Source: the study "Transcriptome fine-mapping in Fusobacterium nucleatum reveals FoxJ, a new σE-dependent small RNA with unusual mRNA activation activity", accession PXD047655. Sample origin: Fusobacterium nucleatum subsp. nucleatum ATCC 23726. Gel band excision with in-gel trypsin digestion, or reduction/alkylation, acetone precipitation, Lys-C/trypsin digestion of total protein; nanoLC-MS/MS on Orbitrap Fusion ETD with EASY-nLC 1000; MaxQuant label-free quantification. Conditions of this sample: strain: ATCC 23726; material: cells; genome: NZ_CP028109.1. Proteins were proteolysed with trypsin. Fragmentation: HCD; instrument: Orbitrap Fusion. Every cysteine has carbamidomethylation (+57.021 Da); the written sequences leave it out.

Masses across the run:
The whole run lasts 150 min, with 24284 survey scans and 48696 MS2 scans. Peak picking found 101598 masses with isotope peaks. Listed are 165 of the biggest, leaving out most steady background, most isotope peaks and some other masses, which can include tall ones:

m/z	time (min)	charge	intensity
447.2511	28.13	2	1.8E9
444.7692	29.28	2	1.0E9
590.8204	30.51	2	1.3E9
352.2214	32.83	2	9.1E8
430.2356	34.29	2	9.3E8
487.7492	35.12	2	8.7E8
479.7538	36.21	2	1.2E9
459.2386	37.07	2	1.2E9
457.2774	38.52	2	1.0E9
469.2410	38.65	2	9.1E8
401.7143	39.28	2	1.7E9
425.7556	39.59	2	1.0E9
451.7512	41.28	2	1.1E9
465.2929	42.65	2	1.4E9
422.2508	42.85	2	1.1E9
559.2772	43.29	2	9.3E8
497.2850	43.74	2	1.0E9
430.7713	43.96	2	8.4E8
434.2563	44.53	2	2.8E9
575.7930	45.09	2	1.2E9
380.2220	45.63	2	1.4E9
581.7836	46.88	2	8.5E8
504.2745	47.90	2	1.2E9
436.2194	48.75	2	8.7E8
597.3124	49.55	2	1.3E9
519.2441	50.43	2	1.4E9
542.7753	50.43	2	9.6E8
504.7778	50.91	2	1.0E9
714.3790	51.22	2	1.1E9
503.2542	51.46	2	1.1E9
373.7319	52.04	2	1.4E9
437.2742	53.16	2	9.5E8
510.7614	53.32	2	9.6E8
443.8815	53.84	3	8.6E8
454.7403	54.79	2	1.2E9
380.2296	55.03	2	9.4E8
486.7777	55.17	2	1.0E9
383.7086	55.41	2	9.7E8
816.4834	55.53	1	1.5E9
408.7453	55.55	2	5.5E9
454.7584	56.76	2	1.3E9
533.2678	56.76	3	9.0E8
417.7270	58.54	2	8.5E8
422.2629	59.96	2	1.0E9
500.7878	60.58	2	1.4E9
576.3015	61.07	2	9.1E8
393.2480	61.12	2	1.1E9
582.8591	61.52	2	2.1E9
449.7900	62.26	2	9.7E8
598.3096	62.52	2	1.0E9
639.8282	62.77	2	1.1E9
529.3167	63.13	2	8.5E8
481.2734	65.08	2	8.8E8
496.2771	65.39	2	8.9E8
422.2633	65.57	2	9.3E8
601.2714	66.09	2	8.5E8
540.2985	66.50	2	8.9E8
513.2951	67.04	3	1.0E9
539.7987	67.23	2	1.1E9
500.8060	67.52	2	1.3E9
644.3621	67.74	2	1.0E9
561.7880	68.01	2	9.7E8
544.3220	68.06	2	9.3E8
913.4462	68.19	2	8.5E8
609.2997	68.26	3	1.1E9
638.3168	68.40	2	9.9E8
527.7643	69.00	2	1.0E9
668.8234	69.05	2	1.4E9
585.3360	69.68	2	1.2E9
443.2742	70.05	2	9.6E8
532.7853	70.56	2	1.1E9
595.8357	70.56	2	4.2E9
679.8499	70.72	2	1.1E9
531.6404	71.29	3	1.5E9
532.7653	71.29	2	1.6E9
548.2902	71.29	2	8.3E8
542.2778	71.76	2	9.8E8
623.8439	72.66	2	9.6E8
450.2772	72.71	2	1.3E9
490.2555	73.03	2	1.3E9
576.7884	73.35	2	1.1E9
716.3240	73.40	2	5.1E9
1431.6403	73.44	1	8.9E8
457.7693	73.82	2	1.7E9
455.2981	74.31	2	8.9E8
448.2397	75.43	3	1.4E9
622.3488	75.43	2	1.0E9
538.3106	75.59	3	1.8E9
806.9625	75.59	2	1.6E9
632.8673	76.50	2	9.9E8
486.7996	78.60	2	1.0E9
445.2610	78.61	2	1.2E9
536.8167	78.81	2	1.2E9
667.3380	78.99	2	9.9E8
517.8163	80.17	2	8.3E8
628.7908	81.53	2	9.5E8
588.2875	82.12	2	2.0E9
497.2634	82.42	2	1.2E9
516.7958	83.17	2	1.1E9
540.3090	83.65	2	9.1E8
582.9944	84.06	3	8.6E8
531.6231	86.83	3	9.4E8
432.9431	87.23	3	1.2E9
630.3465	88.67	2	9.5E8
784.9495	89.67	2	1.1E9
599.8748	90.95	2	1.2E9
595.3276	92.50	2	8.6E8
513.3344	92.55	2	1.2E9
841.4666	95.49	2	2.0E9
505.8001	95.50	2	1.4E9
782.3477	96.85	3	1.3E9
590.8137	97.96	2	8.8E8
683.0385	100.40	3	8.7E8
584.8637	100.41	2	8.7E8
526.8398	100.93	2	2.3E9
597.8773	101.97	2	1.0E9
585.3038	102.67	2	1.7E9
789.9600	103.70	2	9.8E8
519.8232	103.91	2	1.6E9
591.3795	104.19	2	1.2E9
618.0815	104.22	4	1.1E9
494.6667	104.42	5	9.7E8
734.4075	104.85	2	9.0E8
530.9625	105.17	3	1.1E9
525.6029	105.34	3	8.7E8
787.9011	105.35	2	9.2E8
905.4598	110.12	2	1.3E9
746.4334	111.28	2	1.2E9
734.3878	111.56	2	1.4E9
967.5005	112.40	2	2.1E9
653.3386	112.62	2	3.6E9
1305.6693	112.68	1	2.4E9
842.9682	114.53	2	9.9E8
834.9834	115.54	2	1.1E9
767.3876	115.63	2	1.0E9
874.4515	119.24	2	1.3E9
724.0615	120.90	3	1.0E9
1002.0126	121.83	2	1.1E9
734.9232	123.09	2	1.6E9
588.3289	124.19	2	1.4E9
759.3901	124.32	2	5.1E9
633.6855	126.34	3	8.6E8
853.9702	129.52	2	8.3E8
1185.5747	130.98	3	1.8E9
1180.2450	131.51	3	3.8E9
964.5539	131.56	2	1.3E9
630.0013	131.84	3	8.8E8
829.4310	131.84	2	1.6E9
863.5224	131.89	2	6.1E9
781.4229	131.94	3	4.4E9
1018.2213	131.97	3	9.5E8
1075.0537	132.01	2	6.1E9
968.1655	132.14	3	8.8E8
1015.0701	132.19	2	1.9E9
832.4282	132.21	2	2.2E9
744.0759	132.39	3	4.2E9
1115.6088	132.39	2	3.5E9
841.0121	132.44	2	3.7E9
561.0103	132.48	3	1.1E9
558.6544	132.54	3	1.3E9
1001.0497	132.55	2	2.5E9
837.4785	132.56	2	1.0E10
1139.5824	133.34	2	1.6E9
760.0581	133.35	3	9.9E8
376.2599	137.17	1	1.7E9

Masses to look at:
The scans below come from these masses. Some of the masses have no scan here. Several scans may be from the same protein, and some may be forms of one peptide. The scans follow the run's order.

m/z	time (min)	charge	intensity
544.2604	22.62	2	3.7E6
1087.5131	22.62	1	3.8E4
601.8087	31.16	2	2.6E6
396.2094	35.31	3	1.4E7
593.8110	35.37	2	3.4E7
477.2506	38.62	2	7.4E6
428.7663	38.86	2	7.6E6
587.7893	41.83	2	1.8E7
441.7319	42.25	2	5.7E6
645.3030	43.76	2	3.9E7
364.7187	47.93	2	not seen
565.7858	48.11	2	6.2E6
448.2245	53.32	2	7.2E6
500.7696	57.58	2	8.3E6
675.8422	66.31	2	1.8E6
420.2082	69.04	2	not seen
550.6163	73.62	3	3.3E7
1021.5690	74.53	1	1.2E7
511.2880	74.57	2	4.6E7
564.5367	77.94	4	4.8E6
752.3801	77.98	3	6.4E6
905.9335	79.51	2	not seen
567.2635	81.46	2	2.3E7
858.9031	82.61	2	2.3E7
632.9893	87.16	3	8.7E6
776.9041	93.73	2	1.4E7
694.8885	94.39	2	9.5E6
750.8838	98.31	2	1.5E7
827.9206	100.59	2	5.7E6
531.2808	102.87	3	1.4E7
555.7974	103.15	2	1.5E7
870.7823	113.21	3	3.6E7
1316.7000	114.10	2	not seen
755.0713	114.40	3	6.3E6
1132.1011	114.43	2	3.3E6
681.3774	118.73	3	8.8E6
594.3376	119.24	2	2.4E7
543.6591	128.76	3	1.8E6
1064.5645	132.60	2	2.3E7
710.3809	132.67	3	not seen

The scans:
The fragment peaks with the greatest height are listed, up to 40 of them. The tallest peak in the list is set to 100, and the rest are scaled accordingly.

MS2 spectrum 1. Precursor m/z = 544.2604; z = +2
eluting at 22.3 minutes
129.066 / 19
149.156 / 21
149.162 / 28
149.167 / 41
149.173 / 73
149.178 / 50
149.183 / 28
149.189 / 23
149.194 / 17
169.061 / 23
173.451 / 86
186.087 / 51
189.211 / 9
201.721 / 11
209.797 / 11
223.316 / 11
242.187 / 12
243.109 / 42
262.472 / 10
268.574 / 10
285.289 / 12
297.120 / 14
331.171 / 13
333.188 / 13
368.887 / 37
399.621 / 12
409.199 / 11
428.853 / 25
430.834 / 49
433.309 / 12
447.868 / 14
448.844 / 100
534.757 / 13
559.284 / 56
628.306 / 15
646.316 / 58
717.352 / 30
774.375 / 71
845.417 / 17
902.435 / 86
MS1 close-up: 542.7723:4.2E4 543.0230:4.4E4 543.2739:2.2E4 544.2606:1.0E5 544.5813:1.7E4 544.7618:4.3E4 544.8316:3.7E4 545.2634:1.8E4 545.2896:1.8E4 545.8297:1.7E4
Peak labels: 902.435: y10; 774.375: y8; 646.316: y6; 559.284: y5; 186.087: b2; 243.109: b3; 717.352: y7; 169.061: b2-NH3; 845.417: y9; 628.306: y6-H2O; 297.120: b4-NH3; 333.188: y3
Candidates, best first:
1) GQGAGASPETGR (99%)

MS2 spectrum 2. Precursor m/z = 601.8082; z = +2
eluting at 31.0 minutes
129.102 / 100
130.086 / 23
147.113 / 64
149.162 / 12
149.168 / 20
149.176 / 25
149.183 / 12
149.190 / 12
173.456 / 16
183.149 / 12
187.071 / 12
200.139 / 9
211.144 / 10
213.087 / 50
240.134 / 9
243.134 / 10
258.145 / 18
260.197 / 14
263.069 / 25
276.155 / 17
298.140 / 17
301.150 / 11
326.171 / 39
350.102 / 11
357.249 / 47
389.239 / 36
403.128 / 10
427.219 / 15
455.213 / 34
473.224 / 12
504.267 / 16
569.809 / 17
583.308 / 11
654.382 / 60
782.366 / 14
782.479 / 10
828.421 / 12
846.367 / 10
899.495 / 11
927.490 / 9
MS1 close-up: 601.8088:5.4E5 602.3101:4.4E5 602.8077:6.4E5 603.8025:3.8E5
Peak labels: 129.102: y1-H2O; 147.113: y1; 654.382: y6; 357.249: y3; 263.069: b2; 130.086: y1-NH3; 569.809: p-CH4SO++; 298.140: int. PAE; 260.197: y2; 782.366: b8-CH4SO; 350.102: b3; 846.367: b8; 403.128: b4-H2O; 782.479: y7
Candidates, best first:
1) M(+15.99)DSAKPAEPLK (99%)

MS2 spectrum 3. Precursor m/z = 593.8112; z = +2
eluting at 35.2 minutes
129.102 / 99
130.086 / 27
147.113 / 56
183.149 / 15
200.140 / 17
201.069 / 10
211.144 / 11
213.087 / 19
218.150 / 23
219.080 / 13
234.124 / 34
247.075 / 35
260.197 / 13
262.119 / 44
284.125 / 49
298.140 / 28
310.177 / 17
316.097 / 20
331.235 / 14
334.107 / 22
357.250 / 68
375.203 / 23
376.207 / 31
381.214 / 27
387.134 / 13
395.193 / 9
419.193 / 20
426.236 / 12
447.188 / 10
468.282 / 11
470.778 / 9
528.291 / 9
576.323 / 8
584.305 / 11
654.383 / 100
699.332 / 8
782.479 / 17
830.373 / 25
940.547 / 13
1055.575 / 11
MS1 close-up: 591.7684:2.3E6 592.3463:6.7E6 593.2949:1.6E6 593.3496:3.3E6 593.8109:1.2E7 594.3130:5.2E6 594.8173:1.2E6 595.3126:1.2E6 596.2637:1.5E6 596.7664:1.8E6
Relative to scan 2, this peptide measures about 15.99 Da lighter. Shared peaks include that scan's y1, y2, y3, y6 and y7. Moved by the same mass: that scan's b2 to 247.075, b3 to 334.107, b8 to 830.373.
Peak labels: 654.383: y6; 129.102: y1-H2O; 357.250: y3; 147.113: y1; 247.075: b2; 298.140: int. PAE; 130.086: y1-NH3; 830.373: b8; 334.107: b3; 316.097: b3-H2O; 782.479: y7; 200.140: int. AK; 183.149: int. PL-CO; 260.197: y2; 387.134: b4-H2O; 219.080: a2; 940.547: y9; 426.236: int. KPAE; 211.144: int. PL; 1055.575: y10; 468.282: y4-H2O; 528.291: y10++; 395.193: int. PAEP; 470.778: y9++
Candidates, best first:
1) MDSAKPAEPLK (99%)

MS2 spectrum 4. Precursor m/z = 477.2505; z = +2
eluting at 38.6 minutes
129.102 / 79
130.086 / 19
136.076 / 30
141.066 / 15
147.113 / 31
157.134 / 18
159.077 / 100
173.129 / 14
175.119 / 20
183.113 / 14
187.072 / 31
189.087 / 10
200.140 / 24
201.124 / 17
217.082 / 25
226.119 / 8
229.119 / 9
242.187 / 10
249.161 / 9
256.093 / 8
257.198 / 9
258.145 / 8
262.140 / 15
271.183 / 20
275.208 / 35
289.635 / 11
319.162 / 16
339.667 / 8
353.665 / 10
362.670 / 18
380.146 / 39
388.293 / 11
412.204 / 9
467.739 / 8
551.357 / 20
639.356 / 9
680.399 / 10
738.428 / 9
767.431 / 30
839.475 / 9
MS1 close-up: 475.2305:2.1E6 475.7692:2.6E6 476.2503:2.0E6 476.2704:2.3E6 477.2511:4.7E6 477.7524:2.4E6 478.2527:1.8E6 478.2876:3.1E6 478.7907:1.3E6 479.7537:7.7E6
Peak labels: 159.077: a2; 129.102: y1-H2O; 380.146: int. SEY; 275.208: y2; 187.072: b2; 147.113: y1; 136.076: imm(Y); 767.431: y6; 217.082: int. SE; 551.357: y4; 130.086: y1-NH3; 388.293: y3; 680.399: y5; 242.187: int. IK; 189.087: int. SE-CO; 257.198: y2-H2O; 256.093: b3-H2O
Candidates, best first:
1) DASEYIKK (99%)

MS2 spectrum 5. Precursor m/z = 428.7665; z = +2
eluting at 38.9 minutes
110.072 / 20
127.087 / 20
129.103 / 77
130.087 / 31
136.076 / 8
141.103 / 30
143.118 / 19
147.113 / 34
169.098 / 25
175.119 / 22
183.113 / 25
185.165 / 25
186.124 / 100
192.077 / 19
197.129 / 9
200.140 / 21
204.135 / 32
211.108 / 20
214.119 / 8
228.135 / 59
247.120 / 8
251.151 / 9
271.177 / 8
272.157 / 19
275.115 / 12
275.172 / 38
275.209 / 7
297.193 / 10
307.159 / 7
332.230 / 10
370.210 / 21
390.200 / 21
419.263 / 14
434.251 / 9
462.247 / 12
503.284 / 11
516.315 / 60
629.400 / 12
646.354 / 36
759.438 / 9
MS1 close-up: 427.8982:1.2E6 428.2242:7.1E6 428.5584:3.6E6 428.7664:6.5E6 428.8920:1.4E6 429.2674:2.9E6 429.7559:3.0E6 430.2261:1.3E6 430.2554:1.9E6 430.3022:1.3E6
Peak labels: 129.103: y1-H2O; 516.315: y5; 228.135: b2; 147.113: y1; 130.087: y1-NH3; 370.210: int. PSGK; 200.140: a2; 211.108: b2-NH3; 419.263: y4; 629.400: y6; 332.230: y3; 275.209: y2
Candidates, best first:
1) LNLPSGKK (99%)

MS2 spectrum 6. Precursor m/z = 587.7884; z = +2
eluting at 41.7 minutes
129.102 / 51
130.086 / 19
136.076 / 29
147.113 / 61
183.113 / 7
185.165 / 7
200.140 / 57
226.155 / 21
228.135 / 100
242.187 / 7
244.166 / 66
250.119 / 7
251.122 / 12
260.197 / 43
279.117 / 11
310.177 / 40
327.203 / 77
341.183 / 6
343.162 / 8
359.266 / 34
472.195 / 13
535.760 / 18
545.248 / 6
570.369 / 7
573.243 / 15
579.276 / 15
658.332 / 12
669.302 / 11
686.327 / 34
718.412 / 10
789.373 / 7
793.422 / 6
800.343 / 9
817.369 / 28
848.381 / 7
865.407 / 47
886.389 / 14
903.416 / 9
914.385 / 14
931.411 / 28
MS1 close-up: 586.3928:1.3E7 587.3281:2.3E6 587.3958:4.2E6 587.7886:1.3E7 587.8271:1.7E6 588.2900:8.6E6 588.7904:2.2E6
Peak labels: 147.113: y1; 129.102: y1-H2O; 865.407: b7; 310.177: y2; 136.076: imm(Y); 130.086: y1-NH3; 579.276: p-NH3++; 848.381: b7-NH3
Candidates, best first:
1) RTEIYSDYK (90%)

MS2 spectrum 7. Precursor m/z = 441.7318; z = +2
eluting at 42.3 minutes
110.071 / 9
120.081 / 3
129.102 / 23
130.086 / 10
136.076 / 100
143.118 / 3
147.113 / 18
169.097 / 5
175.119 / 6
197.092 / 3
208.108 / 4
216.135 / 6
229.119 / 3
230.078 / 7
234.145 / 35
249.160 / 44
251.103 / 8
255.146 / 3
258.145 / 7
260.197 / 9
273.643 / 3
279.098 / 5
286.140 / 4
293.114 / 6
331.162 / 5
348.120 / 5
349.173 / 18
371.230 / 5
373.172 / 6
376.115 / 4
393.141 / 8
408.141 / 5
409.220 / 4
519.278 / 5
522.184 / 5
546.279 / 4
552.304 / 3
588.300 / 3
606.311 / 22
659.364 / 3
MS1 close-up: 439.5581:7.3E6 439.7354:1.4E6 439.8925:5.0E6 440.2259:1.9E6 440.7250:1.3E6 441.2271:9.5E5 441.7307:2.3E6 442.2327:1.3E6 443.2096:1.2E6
Peak labels: 136.076: imm(Y); 249.160: a2; 234.145: y2; 129.102: y1-H2O; 606.311: y6; 147.113: y1; 349.173: y3; 130.086: y1-NH3; 258.145: int. ISG; 373.172: int. SGID; 216.135: y2-H2O; 519.278: y5; 371.230: int. ISGI; 331.162: y3-H2O; 286.140: int. GID; 588.300: y6-H2O; 229.119: int. ID
Candidates, best first:
1) YISGIDSK (99%)

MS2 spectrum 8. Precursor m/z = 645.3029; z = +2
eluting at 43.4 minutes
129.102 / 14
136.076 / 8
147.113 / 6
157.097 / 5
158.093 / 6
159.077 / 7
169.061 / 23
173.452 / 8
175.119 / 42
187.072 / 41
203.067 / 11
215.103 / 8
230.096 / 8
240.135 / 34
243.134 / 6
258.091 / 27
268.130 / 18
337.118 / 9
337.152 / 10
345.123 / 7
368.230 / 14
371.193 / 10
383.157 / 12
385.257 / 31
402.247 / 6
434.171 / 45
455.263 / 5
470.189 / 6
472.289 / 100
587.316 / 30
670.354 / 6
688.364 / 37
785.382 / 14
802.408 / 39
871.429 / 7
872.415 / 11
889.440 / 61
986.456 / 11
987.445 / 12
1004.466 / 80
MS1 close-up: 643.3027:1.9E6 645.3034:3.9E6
Peak labels: 472.289: y4; 1004.466: y9; 889.440: y8; 175.119: y1; 187.072: b2; 802.408: y7; 688.364: y6; 385.257: y3; 587.316: y5; 169.061: b2-H2O; 268.130: b3-H2O; 785.382: y7-NH3; 129.102: int. GV-CO; 368.230: y3-NH3; 987.445: y9-NH3; 383.157: b4-H2O; 203.067: int. DS; 986.456: y9-H2O; 872.415: y8-NH3; 215.103: int. VD; 159.077: a2; 871.429: y8-H2O; 470.189: b5-H2O; 158.093: y1-NH3; 670.354: y6-H2O; 455.263: y4-NH3; 157.097: int. GV
Candidates, best first:
1) EGVDSNTDSPIR (99%)

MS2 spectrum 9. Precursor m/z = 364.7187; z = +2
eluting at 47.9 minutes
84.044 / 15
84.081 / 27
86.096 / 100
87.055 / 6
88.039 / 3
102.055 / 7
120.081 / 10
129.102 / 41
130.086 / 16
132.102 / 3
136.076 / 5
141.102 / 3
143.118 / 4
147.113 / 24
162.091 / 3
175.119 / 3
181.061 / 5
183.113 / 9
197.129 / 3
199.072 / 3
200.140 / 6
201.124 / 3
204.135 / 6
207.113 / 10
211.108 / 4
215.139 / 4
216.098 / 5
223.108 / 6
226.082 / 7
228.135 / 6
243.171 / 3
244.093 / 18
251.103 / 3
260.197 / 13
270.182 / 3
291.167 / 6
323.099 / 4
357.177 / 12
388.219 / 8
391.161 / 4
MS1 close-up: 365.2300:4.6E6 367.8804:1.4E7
Against scan 5, this peptide measures about 128.10 Da lighter. Recurring here: that scan's b2 and y1. Moved by the same mass: scan 5's y3 to 204.135 (y2 here), y4 to 291.167 (y3 here), y5 to 388.219 (y4 here).
Peak labels: 86.096: imm(L/I); 129.102: y1-H2O; 84.081: imm(K-NH3); 147.113: y1; 130.086: y1-NH3; 388.219: y4; 200.140: a2; 291.167: y3; 204.135: y2; 87.055: imm(N); 228.135: b2; 211.108: b2-NH3
Candidates, best first:
1) LNLPSGK (85%)

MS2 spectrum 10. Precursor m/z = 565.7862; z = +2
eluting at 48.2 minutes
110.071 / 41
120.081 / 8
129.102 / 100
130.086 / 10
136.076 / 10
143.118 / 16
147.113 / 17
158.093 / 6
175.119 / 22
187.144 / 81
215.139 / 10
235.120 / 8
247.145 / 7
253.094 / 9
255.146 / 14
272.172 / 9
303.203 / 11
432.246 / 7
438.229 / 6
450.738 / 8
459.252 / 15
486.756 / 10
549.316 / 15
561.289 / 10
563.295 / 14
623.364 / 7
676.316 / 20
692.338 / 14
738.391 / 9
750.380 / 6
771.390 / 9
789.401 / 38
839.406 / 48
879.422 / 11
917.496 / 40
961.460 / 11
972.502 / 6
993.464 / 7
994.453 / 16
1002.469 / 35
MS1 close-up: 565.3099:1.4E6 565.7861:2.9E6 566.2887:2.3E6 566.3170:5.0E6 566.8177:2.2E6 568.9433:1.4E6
Peak labels: 839.406: y6; 1002.469: y7; 175.119: y1; 563.295: y4; 255.146: y2-NH3; 692.338: y5; 136.076: imm(Y); 272.172: y2; 120.081: imm(F); 158.093: y1-NH3
Candidates, best first:
1) KYFEQYPR (99%)
Looks chimeric with: TIKLDEEGVK (2+, m/z 566.32): 147.113: y1; 215.139: b2; 303.203: y3; 432.246: y4; 561.289: y5; 676.316: y6; 789.401: y7; 917.496: y8

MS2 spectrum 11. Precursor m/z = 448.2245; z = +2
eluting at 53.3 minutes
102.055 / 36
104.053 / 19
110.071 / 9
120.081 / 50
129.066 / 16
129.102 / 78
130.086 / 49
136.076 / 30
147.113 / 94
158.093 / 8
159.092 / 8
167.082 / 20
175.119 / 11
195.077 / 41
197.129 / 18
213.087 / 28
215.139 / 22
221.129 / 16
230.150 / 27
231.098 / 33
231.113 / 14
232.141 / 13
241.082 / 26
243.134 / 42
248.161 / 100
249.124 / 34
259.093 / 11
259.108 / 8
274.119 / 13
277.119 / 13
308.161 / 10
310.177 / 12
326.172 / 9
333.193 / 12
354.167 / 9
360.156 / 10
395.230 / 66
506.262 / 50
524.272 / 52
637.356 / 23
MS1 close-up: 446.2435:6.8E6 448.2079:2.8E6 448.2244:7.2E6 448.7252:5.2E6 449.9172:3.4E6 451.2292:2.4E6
Peak labels: 248.161: y2; 147.113: y1; 129.102: y1-H2O; 395.230: y3; 524.272: y4; 506.262: y4-H2O; 120.081: imm(F); 130.086: y1-NH3; 243.134: int. EI; 102.055: a1; 249.124: int. FT; 231.098: a2; 230.150: y2-H2O; 241.082: b2-H2O; 637.356: y5; 215.139: int. EI-CO; 221.129: int. FT-CO; 231.113: int. FT-H2O; 277.119: int. EF; 310.177: y5-H2O++; 259.093: b2; 354.167: b3-H2O; 259.108: int. EF-H2O
Candidates, best first:
1) EEIEFTK (70%)
2) EELEFTK (25%)

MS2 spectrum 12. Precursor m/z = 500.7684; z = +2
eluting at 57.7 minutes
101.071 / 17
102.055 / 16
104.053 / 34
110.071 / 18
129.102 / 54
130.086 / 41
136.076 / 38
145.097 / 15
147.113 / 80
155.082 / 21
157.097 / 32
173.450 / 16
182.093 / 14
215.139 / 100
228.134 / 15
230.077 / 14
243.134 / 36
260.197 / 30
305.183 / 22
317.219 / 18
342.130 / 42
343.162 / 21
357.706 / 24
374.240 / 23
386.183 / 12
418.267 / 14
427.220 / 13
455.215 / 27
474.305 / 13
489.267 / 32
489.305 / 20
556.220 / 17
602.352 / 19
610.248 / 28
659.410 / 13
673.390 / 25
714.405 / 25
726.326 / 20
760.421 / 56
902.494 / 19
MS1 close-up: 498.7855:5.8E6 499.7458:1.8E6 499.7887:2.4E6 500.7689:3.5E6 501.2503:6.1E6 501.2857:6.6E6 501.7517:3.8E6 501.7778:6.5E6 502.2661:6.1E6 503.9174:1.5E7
Peak labels: 147.113: y1; 129.102: y1-H2O; 342.130: int. PED; 130.086: y1-NH3; 260.197: y2; 610.248: b6-H2O; 455.215: int. PEDL; 714.405: y6; 357.706: y6++; 101.071: a1; 102.055: imm(E)
Candidates, best first:
1) QSAPEDLIK (90%)
Looks chimeric with: VGADGIALGTK (2+, m/z 501.29): 157.097: b2; 228.134: b3; 305.183: y3; 343.162: b4; 418.267: y4; 489.305: y5; 659.410: y7; 902.494: y10

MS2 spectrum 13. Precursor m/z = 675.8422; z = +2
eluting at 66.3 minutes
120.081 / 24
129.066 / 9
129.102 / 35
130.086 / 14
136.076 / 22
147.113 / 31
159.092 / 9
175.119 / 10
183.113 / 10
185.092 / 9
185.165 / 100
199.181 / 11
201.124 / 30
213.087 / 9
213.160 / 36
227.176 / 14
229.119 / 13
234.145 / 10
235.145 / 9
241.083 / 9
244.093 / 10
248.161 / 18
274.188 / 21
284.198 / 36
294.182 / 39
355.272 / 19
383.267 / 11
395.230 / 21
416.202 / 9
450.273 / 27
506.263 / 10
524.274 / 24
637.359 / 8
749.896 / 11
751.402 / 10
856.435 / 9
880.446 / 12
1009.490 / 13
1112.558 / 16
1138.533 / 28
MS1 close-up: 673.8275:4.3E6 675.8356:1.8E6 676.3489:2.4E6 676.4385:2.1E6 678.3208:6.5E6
Peak labels: 185.165: a2; 213.160: b2; 129.102: y1-H2O; 147.113: y1; 201.124: int. VE-CO; 1138.533: y9; 120.081: imm(F); 524.274: y4; 395.230: y3; 248.161: y2; 130.086: y1-NH3; 229.119: int. VE; 1009.490: y8; 880.446: y7; 244.093: int. EN; 506.263: y4-H2O; 751.402: y6; 637.359: y5
Candidates, best first:
1) IVEEENIEFTK (99%)

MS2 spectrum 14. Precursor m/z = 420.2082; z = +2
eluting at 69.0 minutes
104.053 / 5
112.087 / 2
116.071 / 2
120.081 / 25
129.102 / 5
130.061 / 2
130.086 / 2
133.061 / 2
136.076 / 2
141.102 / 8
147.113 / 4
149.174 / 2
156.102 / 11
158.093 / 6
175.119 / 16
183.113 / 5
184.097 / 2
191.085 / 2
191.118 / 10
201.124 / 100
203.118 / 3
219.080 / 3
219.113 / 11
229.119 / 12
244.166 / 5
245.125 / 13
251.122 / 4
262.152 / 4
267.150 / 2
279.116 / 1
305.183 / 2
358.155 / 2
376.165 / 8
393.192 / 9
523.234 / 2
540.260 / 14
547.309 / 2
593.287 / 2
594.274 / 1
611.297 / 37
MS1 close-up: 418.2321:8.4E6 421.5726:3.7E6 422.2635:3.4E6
Peak labels: 201.124: a2; 611.297: y5; 120.081: imm(F); 175.119: y1; 540.260: y4; 245.125: y2-NH3; 229.119: b2; 219.113: int. AF; 191.118: int. AF-CO; 393.192: y3; 376.165: y3-NH3; 158.093: y1-NH3; 104.053: imm(M); 262.152: y2; 251.122: int. FM-CO; 219.080: int. MS; 112.087: imm(R-NH3); 593.287: y5-H2O; 523.234: y4-NH3; 191.085: int. MS-CO; 279.116: int. FM; 594.274: y5-NH3
Candidates, best first:
1) DIAFMSR (99%)

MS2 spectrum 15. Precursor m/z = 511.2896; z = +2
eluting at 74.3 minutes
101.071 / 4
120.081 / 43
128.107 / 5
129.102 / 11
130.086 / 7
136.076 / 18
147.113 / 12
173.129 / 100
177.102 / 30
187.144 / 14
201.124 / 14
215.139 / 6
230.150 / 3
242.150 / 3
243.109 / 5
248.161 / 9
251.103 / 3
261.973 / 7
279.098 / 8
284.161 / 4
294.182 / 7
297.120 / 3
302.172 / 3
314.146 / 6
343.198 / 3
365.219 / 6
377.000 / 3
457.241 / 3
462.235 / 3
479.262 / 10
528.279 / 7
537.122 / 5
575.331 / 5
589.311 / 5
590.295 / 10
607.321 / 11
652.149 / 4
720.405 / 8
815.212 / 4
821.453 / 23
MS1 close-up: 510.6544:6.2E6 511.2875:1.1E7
Peak labels: 173.129: a2; 120.081: imm(F); 821.453: y7; 201.124: b2; 187.144: int. IT-CO; 147.113: y1; 607.321: y5; 129.102: y1-H2O; 590.295: y5-NH3; 479.262: y4; 720.405: y6; 130.086: y1-NH3; 294.182: y2; 365.219: y3; 314.146: int. QNA; 215.139: int. IT; 243.109: int. QN; 284.161: b3-H2O; 101.071: imm(Q); 302.172: b3; 462.235: y4-NH3; 343.198: int. TLQ; 242.150: int. LQ; 457.241: int. TLQN
Candidates, best first:
1) SITLQNAFK (99%)

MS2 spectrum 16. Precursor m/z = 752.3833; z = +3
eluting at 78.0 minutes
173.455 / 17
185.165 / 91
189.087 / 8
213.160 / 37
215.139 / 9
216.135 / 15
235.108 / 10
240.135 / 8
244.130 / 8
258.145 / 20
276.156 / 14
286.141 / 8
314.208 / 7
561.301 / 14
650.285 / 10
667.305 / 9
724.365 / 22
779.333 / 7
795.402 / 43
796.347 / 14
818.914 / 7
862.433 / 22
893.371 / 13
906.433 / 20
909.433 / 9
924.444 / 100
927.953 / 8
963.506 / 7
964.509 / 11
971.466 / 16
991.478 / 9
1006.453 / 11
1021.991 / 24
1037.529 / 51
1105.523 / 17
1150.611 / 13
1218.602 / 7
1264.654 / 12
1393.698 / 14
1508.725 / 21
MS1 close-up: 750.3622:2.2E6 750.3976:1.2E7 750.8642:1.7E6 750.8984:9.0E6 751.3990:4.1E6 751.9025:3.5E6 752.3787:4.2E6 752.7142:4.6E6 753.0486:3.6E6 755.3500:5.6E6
Peak labels: 924.444: y7; 185.165: a2; 1037.529: y8; 795.402: y6; 213.160: b2; 1021.991: y17++; 724.365: y5; 862.433: b8; 1508.725: y12; 906.433: y7-H2O; 258.145: y2-H2O; 1105.523: b10; 971.466: y16++; 216.135: int. SK; 1393.698: y11; 276.156: y2; 561.301: y4; 1150.611: y9; 1264.654: y10; 235.108: int. AY; 991.478: b9; 215.139: int. LT; 189.087: int. TS; 927.953: y15++; 244.130: int. KD; 818.914: y13++; 1218.602: b11; 314.208: b3
Candidates, best first:
1) VLTSMSKDENLIEAYREEK (99%)

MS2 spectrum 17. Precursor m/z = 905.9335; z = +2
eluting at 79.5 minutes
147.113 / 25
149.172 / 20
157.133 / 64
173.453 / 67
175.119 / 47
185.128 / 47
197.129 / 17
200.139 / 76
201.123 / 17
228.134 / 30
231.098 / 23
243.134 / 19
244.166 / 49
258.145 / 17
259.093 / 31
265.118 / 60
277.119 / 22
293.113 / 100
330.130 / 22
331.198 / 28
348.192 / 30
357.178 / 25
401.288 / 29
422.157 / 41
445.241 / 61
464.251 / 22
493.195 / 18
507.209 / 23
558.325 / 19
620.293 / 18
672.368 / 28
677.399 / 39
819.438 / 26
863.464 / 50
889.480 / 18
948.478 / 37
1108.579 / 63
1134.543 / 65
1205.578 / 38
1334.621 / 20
Peak labels: 1134.543: y10; 157.133: a2; 445.241: y4; 244.166: y2; 185.128: b2; 422.157: int. YEE; 1205.578: y11; 948.478: y8; 348.192: b3; 331.198: y3; 672.368: y6; 819.438: y7; 147.113: y1; 330.130: int. EEA; 1334.621: y12; 558.325: y5; 493.195: int. YEEA
Candidates, best first:
1) AIYEEAGEEFNINSPK (99%)

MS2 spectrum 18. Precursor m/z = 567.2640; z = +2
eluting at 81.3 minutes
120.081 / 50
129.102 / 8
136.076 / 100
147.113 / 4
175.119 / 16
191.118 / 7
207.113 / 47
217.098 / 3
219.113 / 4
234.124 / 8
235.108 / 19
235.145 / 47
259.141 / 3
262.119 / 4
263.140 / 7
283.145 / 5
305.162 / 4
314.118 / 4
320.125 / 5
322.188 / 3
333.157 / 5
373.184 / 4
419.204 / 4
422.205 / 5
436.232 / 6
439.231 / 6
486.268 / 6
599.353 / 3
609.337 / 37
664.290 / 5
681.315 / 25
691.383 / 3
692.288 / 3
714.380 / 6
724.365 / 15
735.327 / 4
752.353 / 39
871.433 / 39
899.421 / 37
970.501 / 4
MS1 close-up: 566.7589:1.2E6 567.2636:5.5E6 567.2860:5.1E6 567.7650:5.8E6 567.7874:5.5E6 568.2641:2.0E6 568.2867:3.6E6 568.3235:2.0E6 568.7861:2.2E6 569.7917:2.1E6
Peak labels: 136.076: imm(Y); 120.081: imm(F); 207.113: a2; 752.353: y6; 899.421: y7; 681.315: y5; 235.108: b2; 175.119: y1; 234.124: int. NF-CO; 191.118: int. FA-CO; 436.232: y3; 664.290: y5-NH3; 333.157: int. FAN; 419.204: y3-NH3; 262.119: int. NF; 305.162: y2-NH3; 219.113: int. FA; 735.327: y6-NH3; 322.188: y2; 217.098: b2-H2O
Candidates, best first:
1) AYFANMNFR (99%)

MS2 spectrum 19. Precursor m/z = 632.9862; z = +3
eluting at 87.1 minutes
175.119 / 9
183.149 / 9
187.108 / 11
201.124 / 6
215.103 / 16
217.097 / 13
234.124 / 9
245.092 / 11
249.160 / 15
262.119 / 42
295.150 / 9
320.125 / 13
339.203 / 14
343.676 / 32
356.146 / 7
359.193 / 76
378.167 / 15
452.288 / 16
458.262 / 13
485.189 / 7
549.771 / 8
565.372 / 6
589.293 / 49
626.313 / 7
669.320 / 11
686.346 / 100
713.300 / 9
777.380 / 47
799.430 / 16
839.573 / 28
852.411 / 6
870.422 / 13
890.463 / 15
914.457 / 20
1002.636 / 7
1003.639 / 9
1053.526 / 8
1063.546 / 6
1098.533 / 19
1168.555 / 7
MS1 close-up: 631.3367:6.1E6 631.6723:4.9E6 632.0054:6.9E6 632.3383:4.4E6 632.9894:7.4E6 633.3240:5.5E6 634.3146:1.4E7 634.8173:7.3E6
Peak labels: 686.346: y5; 589.293: y4; 343.676: y5++; 914.457: y7; 1098.533: b9; 799.430: y6; 870.422: b7; 669.320: y5-NH3; 295.150: y4++; 175.119: y1; 713.300: int. PEEEID; 549.771: b9++; 485.189: int. EPEE; 356.146: int. EPE; 852.411: b7-H2O
Candidates, best first:
1) KKEPEEEIDIPPWMR (90%)

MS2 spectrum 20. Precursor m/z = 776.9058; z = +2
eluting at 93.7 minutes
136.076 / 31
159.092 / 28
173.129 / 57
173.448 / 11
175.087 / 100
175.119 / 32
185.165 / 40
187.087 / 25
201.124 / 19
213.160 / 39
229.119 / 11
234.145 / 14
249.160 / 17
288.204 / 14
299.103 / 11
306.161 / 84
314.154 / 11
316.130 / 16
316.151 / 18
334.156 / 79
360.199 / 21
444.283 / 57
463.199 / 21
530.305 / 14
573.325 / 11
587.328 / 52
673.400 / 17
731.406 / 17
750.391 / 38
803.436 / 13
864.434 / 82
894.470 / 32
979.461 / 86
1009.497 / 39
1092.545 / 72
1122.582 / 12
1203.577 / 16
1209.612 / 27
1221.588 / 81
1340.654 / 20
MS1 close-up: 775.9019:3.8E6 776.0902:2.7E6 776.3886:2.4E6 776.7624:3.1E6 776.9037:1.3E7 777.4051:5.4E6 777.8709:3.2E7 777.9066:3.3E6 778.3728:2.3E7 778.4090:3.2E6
Peak labels: 185.165: a2; 1009.497: y8; 213.160: b2; 894.470: y7; 175.119: y1; 136.076: imm(Y); 1209.612: y10; 1340.654: y11; 316.151: int. SID; 731.406: y6; 288.204: y2; 1122.582: y9
Candidates, best first:
1) VLMSIDYSQVELR (99%)
Looks chimeric with: FWEIDNYGGIGQR (2+, m/z 777.87): 334.156: b2; 360.199: y3; 463.199: b3; 530.305: y5; 587.328: y6; 750.391: y7; 864.434: y8; 979.461: y9; 1092.545: y10; 1221.588: y11

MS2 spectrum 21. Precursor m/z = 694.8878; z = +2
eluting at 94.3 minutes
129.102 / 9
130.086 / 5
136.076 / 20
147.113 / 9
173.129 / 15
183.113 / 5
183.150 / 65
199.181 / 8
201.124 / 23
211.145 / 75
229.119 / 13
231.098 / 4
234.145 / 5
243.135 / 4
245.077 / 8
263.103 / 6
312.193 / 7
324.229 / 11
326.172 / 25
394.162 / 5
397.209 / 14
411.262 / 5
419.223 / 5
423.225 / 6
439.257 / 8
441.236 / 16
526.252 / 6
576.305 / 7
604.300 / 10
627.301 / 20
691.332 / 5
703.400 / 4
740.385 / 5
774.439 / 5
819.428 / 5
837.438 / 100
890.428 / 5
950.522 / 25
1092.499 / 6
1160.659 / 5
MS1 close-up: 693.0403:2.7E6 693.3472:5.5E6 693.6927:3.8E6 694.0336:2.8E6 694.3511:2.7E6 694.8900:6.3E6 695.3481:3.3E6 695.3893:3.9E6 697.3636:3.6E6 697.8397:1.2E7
Peak labels: 837.438: y7; 211.145: int. PI; 183.150: int. PI-CO; 326.172: b3; 950.522: y8; 201.124: a2; 627.301: y5; 136.076: imm(Y); 441.236: int. PITE; 397.209: y3; 229.119: b2; 324.229: int. PII; 604.300: int. PITEY; 129.102: y1-H2O; 147.113: y1; 439.257: b4; 312.193: int. PIT; 526.252: y4; 819.428: y7-H2O; 411.262: a4; 419.223: y7++; 740.385: y6; 234.145: y2; 1160.659: y10; 691.332: int. PITEYS; 130.086: y1-NH3; 394.162: int. TEY; 231.098: int. TE
Candidates, best first:
1) IDPIIPITEYSK (99%)

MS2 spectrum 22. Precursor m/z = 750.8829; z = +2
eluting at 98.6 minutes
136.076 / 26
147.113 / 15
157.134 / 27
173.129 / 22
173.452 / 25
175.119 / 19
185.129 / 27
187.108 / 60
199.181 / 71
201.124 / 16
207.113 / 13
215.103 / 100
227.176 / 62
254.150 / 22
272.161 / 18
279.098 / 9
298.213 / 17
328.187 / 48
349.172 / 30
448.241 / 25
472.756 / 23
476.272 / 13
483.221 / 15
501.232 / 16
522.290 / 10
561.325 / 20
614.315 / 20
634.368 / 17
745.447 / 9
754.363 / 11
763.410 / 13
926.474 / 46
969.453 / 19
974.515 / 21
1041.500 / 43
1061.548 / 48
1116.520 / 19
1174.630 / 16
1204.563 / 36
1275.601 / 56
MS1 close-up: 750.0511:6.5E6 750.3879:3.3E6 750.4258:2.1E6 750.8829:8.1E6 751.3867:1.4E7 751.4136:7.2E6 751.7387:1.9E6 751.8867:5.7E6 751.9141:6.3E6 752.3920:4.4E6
Peak labels: 157.134: a2; 185.129: b2; 136.076: imm(Y); 254.150: b3-H2O; 1116.520: y9; 969.453: y8; 272.161: b3; 147.113: y1; 476.272: y4; 754.363: y6
Candidates, best first:
1) ALSIFSQYDSLEK (99%)
Looks chimeric with: ILAYDYENFVVR (2+, m/z 751.39): 175.119: y1; 227.176: b2; 298.213: b3; 634.368: y5; 763.410: y6; 926.474: y7; 1041.500: y8; 1204.563: y9; 1275.601: y10

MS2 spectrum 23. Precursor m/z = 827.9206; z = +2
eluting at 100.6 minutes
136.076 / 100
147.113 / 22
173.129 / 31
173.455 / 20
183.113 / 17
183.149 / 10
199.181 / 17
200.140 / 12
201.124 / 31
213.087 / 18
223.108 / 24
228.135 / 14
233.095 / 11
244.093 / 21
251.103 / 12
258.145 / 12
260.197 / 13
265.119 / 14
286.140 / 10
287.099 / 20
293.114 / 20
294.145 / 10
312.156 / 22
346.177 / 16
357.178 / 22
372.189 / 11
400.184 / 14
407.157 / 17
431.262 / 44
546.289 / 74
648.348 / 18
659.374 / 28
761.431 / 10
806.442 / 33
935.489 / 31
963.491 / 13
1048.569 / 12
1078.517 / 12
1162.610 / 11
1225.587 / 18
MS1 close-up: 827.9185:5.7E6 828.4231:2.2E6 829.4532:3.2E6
Peak labels: 136.076: imm(Y); 546.289: y5; 431.262: y4; 806.442: y7; 935.489: y8; 201.124: b2; 173.129: a2; 659.374: y6; 223.108: int. SY-CO; 147.113: y1; 357.178: int. ENL; 244.093: int. EN; 287.099: int. N(+0.98)GN; 293.114: int. YE; 407.157: int. YEN; 183.113: b2-H2O; 346.177: b3-H2O; 265.119: int. YE-CO; 228.135: int. NL; 400.184: int. LN(+0.98)GN; 260.197: y2; 251.103: int. SY; 1048.569: y9; 200.140: int. NL-CO; 1162.610: y10; 233.095: int. SY-H2O; 286.140: int. LN(+0.98)G
Candidates, best first:
1) LSYENLEFLN(+0.98)GNIK (98%)

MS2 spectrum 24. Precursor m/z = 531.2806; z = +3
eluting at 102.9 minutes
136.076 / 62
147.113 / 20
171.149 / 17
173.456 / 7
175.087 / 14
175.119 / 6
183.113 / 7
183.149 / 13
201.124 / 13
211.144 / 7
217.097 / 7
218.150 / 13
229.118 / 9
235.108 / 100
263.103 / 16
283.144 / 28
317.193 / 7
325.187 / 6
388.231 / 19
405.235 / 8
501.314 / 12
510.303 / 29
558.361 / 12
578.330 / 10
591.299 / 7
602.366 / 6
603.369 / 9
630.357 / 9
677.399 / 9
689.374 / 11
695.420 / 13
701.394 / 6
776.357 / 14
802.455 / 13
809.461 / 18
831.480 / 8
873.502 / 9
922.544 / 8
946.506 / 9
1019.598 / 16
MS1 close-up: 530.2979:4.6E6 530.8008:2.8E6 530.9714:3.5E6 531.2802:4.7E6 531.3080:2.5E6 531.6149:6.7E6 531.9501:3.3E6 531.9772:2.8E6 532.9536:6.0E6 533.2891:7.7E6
Peak labels: 235.108: a2; 136.076: imm(Y); 510.303: y10++; 147.113: y1; 809.461: y8; 1019.598: y10; 263.103: b2; 183.149: int. PL-CO; 218.150: y2; 695.420: y7; 201.124: y2-NH3; 558.361: y6; 922.544: y9; 405.235: y8++; 211.144: int. PL; 325.187: int. PLN
Candidates, best first:
1) DFYFPLNHGGLLAK (99%)

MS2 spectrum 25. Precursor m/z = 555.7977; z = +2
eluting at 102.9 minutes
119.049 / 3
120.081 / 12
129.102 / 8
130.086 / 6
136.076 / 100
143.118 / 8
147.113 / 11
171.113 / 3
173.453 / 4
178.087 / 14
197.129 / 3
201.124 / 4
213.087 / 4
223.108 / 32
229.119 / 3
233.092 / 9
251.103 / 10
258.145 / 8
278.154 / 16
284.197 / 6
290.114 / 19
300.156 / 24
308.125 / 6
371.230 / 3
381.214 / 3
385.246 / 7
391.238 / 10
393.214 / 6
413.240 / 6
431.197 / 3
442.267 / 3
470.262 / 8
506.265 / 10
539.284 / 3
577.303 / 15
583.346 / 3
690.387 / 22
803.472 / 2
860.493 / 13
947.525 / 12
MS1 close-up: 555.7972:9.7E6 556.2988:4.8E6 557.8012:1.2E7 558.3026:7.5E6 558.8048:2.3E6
Peak labels: 136.076: imm(Y); 223.108: a2; 300.156: int. LAD; 690.387: y6; 290.114: b3-H2O; 278.154: y2; 577.303: y5; 860.493: y8; 947.525: y9; 147.113: y1; 391.238: y3; 251.103: b2; 506.265: y4; 233.092: b2-H2O; 143.118: int. GI-CO; 129.102: y1-H2O; 258.145: int. SGI; 413.240: int. ILAD; 284.197: int. GIL; 308.125: b3; 130.086: y1-NH3; 201.124: int. DI-CO; 431.197: int. ADIM; 371.230: int. SGIL; 229.119: int. DI; 171.113: int. GI; 803.472: y7
Candidates, best first:
1) YSGILADIMK (99%)

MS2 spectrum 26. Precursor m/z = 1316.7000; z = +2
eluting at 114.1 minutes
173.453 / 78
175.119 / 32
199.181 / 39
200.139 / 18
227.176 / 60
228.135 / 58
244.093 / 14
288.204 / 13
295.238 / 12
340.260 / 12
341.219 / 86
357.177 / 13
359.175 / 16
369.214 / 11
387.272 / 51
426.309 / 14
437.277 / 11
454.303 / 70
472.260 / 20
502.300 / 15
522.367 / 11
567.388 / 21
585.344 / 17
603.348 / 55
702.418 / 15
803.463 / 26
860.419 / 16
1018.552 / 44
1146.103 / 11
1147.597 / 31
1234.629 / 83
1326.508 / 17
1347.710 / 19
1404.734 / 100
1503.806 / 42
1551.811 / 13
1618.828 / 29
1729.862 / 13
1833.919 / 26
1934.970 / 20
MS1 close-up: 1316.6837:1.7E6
Peak labels: 1404.734: y13; 341.219: int. LIN; 1234.629: y11; 454.303: b4; 227.176: b2; 228.135: int. IN; 603.348: y5; 387.272: y3; 1018.552: y9; 1503.806: y14; 199.181: a2; 175.119: y1; 1147.597: y10; 1618.828: y15; 803.463: y7; 1833.919: y17; 567.388: b5; 472.260: int. INLM; 1934.970: y18; 1347.710: y12; 200.139: int. IN-CO; 359.175: int. NLM; 702.418: y6; 502.300: y4; 426.309: a4; 244.093: int. QD; 288.204: y2; 1729.862: y16-NH3; 340.260: b3; 437.277: b4-NH3
Candidates, best first:
1) ILINLMTSQDVGLSESQTVTDVIR (99%)

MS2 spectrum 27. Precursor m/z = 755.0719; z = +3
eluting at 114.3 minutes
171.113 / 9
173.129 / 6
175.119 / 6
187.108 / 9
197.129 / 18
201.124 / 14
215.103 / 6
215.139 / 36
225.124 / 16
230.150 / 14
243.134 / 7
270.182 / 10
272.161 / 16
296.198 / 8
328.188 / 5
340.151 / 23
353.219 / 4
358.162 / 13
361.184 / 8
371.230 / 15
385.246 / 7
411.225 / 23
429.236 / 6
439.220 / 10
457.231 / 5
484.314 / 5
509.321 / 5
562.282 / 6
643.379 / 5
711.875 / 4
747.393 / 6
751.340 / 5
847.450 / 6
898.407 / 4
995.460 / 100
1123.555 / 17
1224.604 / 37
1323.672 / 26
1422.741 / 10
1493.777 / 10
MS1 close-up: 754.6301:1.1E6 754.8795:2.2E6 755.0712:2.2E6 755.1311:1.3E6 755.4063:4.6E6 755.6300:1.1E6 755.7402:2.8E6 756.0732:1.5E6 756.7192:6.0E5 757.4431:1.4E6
Peak labels: 995.460: y8; 1224.604: y10; 215.139: a2; 1323.672: y11; 340.151: b3-H2O; 1123.555: y9; 225.124: b2-H2O; 272.161: int. TVA; 371.230: int. TVAV; 201.124: int. TV; 230.150: int. TK; 358.162: b3; 439.220: b4-H2O; 1493.777: y13; 1422.741: y12; 270.182: int. VAV; 187.108: int. DV-CO; 171.113: int. VA; 361.184: y3; 385.246: int. LTVA; 243.134: b2; 747.393: y13++; 173.129: int. TV-CO; 429.236: a4; 215.103: int. DV; 562.282: y9++; 847.450: y15++; 175.119: y1; 328.188: int. LDV; 457.231: b4; 751.340: y6; 898.407: y7; 711.875: y12++
Candidates, best first:
1) ELDVLTVAVVTKPFNFEGER (99%)

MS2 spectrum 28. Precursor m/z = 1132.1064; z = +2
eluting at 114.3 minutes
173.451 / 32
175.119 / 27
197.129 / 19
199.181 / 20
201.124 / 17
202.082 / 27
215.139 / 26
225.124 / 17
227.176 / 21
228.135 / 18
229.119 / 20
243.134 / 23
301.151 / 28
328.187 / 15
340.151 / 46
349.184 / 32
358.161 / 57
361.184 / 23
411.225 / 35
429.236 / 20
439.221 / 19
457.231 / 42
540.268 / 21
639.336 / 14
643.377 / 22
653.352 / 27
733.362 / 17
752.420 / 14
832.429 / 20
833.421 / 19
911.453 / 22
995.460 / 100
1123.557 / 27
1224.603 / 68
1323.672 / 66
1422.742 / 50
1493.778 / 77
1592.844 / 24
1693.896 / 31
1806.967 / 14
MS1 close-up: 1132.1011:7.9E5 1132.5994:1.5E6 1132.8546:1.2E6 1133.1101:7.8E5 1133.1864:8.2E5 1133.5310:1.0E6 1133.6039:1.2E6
Same neutral mass as scan 27, in a different charge state and at about the same time. The peaks in common include scan 27's y1, y3, y8, y9, y10, y11, y12 and y13.
Peak labels: 995.460: y8; 1493.778: y13; 1224.603: y10; 1323.672: y11; 358.161: b3; 1422.742: y12; 340.151: b3-H2O; 457.231: b4; 1693.896: y15; 175.119: y1; 1123.557: y9; 653.352: b6-H2O; 215.139: a2; 1592.844: y14; 243.134: b2; 361.184: y3; 229.119: int. LD; 429.236: a4; 439.221: b4-H2O; 225.124: b2-H2O; 201.124: int. TV; 328.187: int. LDV; 1806.967: y16; 752.420: b7-H2O
Candidates, best first:
1) ELDVLTVAVVTKPFNFEGER (99%)

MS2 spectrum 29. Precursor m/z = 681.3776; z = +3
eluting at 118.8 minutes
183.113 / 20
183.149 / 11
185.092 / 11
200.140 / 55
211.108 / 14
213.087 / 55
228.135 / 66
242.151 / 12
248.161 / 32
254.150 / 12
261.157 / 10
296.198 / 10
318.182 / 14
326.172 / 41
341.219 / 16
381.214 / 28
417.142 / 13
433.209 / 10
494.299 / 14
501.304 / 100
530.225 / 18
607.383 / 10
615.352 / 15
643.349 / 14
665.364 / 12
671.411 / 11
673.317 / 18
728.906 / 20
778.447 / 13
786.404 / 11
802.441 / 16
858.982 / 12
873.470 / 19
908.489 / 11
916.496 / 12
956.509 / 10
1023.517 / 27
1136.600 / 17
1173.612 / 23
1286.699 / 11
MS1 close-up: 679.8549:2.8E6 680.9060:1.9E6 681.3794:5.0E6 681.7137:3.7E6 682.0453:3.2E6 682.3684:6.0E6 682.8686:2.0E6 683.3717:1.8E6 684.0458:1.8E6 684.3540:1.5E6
Peak labels: 501.304: y5; 213.087: int. PD; 326.172: b3; 248.161: y2; 1173.612: y12; 728.906: y15++; 873.470: y9; 802.441: y16++; 615.352: a6; 318.182: int. LFG; 643.349: b6; 858.982: y17++; 242.151: y5-H2O++; 254.150: int. PGV; 916.496: y18++; 671.411: y7; 185.092: int. PD-CO; 183.149: a2; 1286.699: y13; 433.209: int. DLFG; 956.509: y19-NH3++
Candidates, best first:
1) IPDLFGLIGDKSDGIPGVTK (99%)
Looks chimeric with: LNIDDWLIYAK (2+, m/z 682.37): 228.135: b2; 341.219: b3; 381.214: y3; 494.299: y4; 607.383: y5; 908.489: y7; 1023.517: y8; 1136.600: y9

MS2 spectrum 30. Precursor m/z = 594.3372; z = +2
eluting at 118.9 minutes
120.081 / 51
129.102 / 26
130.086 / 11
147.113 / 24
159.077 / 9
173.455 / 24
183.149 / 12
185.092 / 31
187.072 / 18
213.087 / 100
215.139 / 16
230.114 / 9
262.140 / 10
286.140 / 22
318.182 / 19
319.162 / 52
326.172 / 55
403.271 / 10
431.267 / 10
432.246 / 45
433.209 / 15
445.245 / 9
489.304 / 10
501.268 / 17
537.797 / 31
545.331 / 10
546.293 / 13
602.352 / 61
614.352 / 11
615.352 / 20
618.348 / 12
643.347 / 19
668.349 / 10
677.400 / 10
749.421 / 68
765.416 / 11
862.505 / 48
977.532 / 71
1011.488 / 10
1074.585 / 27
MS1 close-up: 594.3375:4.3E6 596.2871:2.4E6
Compared with scan 29, this peptide measures about 854.45 Da lighter. Shared peaks include that scan's b3 and b6. Moved by the same mass: that scan's y12 to 319.162 (y3 here), y13 to 432.246 (y4 here).
Peak labels: 213.087: int. PD; 977.532: y9; 749.421: y7; 602.352: y6; 326.172: b3; 319.162: y3; 120.081: imm(F); 862.505: y8; 432.246: y4; 537.797: y10++; 185.092: int. PD-CO; 1074.585: y10; 129.102: y1-H2O; 147.113: y1; 286.140: int. IGD; 615.352: a6; 643.347: b6; 318.182: int. LFG; 433.209: int. DLFG; 183.149: a2; 130.086: y1-NH3; 431.267: int. LFGL; 262.140: y2; 545.331: y5
Candidates, best first:
1) IPDLFGLIGDK (99%)
Looks chimeric with: KSGDLLQEFFETQIK (3+, m/z 594.98): 489.304: y4; 501.268: b5; 614.352: b6; 618.348: y5; 765.416: y6

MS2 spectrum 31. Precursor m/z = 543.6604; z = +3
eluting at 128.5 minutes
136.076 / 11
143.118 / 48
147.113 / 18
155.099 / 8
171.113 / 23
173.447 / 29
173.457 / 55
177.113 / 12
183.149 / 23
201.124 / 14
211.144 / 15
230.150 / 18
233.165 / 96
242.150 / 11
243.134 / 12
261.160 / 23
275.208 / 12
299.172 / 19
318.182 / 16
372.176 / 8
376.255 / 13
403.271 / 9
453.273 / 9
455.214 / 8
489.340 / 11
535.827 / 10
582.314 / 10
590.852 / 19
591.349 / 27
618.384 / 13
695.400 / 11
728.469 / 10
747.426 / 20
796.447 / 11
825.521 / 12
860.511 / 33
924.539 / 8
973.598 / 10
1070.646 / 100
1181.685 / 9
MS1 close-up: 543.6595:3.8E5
Peak labels: 1070.646: y9; 233.165: a2; 143.118: int. LG-CO; 860.511: y7; 591.349: y10-NH3++; 171.113: int. LG; 183.149: int. PL-CO; 261.160: b2; 747.426: y6; 299.172: int. GIQ; 590.852: y10-H2O++; 147.113: y1; 230.150: int. TK; 318.182: b3; 211.144: int. PL; 376.255: y3; 618.384: y5; 275.208: y2; 243.134: int. LE; 695.400: int. PLLEEL; 242.150: int. IQ; 489.340: y4; 973.598: y8; 582.314: int. PLLEE; 535.827: y9++; 1181.685: y10-NH3; 453.273: int. PLLE; 372.176: int. LEE
Candidates, best first:
1) FLGIQPLLEELTKK (99%)

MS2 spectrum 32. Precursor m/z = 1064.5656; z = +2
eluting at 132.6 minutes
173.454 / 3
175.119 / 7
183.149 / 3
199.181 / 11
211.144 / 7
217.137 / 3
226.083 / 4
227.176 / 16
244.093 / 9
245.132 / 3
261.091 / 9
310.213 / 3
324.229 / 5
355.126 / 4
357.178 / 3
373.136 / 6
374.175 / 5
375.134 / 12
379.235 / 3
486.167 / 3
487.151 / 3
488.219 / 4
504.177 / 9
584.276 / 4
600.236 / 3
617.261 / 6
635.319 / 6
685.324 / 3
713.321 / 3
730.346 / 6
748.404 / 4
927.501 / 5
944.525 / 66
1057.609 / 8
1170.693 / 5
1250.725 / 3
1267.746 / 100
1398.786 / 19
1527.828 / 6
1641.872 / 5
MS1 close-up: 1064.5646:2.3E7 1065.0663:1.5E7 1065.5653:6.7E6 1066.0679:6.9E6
Peak labels: 1267.746: y11; 944.525: y8; 1398.786: y12; 227.176: b2; 375.134: int. MEN; 199.181: a2; 244.093: int. EN; 261.091: int. ME; 504.177: int. MENE; 1057.609: y9; 175.119: y1; 211.144: int. PL; 373.136: int. ENE; 1527.828: y13; 730.346: b6; 635.319: y5; 1641.872: y14; 324.229: int. PLI; 1170.693: y10; 927.501: y8-NH3; 374.175: int. LME; 226.083: int. EN-H2O; 584.276: b5-NH3; 488.219: int. LMEN; 748.404: y6; 355.126: int. ENE-H2O; 245.132: int. LM; 183.149: int. PL-CO; 713.321: b6-NH3; 310.213: int. IPV; 1250.725: y11-NH3; 217.137: int. LM-CO
Candidates, best first:
1) ILMENEMPLIPVLSLMER (99%)

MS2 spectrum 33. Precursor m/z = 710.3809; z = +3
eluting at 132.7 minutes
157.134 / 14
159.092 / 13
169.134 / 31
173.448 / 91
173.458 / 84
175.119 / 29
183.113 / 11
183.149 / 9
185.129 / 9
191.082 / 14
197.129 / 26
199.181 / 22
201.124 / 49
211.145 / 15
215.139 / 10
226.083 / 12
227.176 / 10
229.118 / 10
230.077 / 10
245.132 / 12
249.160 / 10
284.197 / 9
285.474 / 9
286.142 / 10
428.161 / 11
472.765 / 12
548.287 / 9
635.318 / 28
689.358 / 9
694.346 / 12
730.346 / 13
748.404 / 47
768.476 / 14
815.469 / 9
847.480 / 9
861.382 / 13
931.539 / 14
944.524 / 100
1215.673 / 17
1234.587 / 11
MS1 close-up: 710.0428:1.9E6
Peak labels: 944.524: y8; 748.404: y6; 175.119: y1; 635.318: y5; 199.181: a2; 861.382: b7; 730.346: b6; 472.765: y8++; 227.176: b2; 548.287: y4; 847.480: y7
Candidates, best first:
1) ILMENEMPLIPVLSLMER as its M+1 isotope (99%)

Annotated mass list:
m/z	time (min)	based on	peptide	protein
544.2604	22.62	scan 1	GQGAGASPETGR	ftsZ
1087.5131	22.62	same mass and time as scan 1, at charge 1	GQGAGASPETGR	ftsZ
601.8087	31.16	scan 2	M(+15.99)DSAKPAEPLK	ftsZ
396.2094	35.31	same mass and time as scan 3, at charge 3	MDSAKPAEPLK	ftsZ
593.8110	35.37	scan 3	MDSAKPAEPLK	ftsZ
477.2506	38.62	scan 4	DASEYIKK	polA
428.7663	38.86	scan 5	LNLPSGKK	polA
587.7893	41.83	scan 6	RTEIYSDYK	polA
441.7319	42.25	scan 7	YISGIDSK	polA
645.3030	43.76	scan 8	EGVDSNTDSPIR	ftsZ
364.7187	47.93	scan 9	LNLPSGK	polA
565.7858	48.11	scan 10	KYFEQYPR	polA
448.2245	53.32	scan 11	EEIEFTK (I or L uncertain)	a variant or close relative of polA
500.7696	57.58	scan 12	QSAPEDLIK	polA
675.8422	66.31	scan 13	IVEEENIEFTK	polA
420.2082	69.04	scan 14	DIAFMSR	polA
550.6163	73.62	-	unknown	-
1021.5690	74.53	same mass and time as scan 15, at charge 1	SITLQNAFK	ftsZ
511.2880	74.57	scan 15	SITLQNAFK	ftsZ
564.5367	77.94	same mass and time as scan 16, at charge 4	VLTSMSKDENLIEAYREEK	polA
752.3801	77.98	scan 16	VLTSMSKDENLIEAYREEK	polA
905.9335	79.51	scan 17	AIYEEAGEEFNINSPK	polA
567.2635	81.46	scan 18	AYFANMNFR	polA
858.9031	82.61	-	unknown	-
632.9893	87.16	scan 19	KKEPEEEIDIPPWMR	ftsZ
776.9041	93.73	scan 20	VLMSIDYSQVELR	polA
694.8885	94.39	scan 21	IDPIIPITEYSK	polA
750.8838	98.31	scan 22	ALSIFSQYDSLEK	polA
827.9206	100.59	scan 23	LSYENLEFLN(+0.98)GNIK	Methyltransferase domain-containing protein (D5RDV4)
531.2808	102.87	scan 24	DFYFPLNHGGLLAK	polA
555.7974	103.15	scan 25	YSGILADIMK	polA
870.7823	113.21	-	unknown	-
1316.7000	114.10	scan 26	ILINLMTSQDVGLSESQTVTDVIR	ftsZ
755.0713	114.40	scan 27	ELDVLTVAVVTKPFNFEGER	ftsZ
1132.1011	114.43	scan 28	ELDVLTVAVVTKPFNFEGER	ftsZ
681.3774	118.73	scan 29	IPDLFGLIGDKSDGIPGVTK	polA
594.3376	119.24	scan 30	IPDLFGLIGDK	polA
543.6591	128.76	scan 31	FLGIQPLLEELTKK	Methyltransferase domain-containing protein (D5RDV4)
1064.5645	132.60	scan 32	ILMENEMPLIPVLSLMER	polA
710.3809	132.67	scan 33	ILMENEMPLIPVLSLMER as its M+1 isotope	polA

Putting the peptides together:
- Scans 1, 2, 3, 8, 15, 19, 26, 27 and 28: 7 peptides of Cell division protein FtsZ (ftsZ, D5RBA6). These scans cover residues 65-76, 120-139, 173-181, 257-280, 315-337 and 342-356 of its 360 residues.
- Scans 4, 5, 6, 7, 9, 10, 11, 12, 13, 14, 16, 17, 18, 20, 21, 22, 24, 25, 29, 30, 32 and 33: 21 peptides of DNA polymerase I (polA, D5RBN6) or of its close relatives.
- Scans 23 and 31: 2 peptides of Methyltransferase domain-containing protein (HMPREF0397_1389, D5RDV4). These scans cover residues 234-247 and 382-395 of its 408 residues.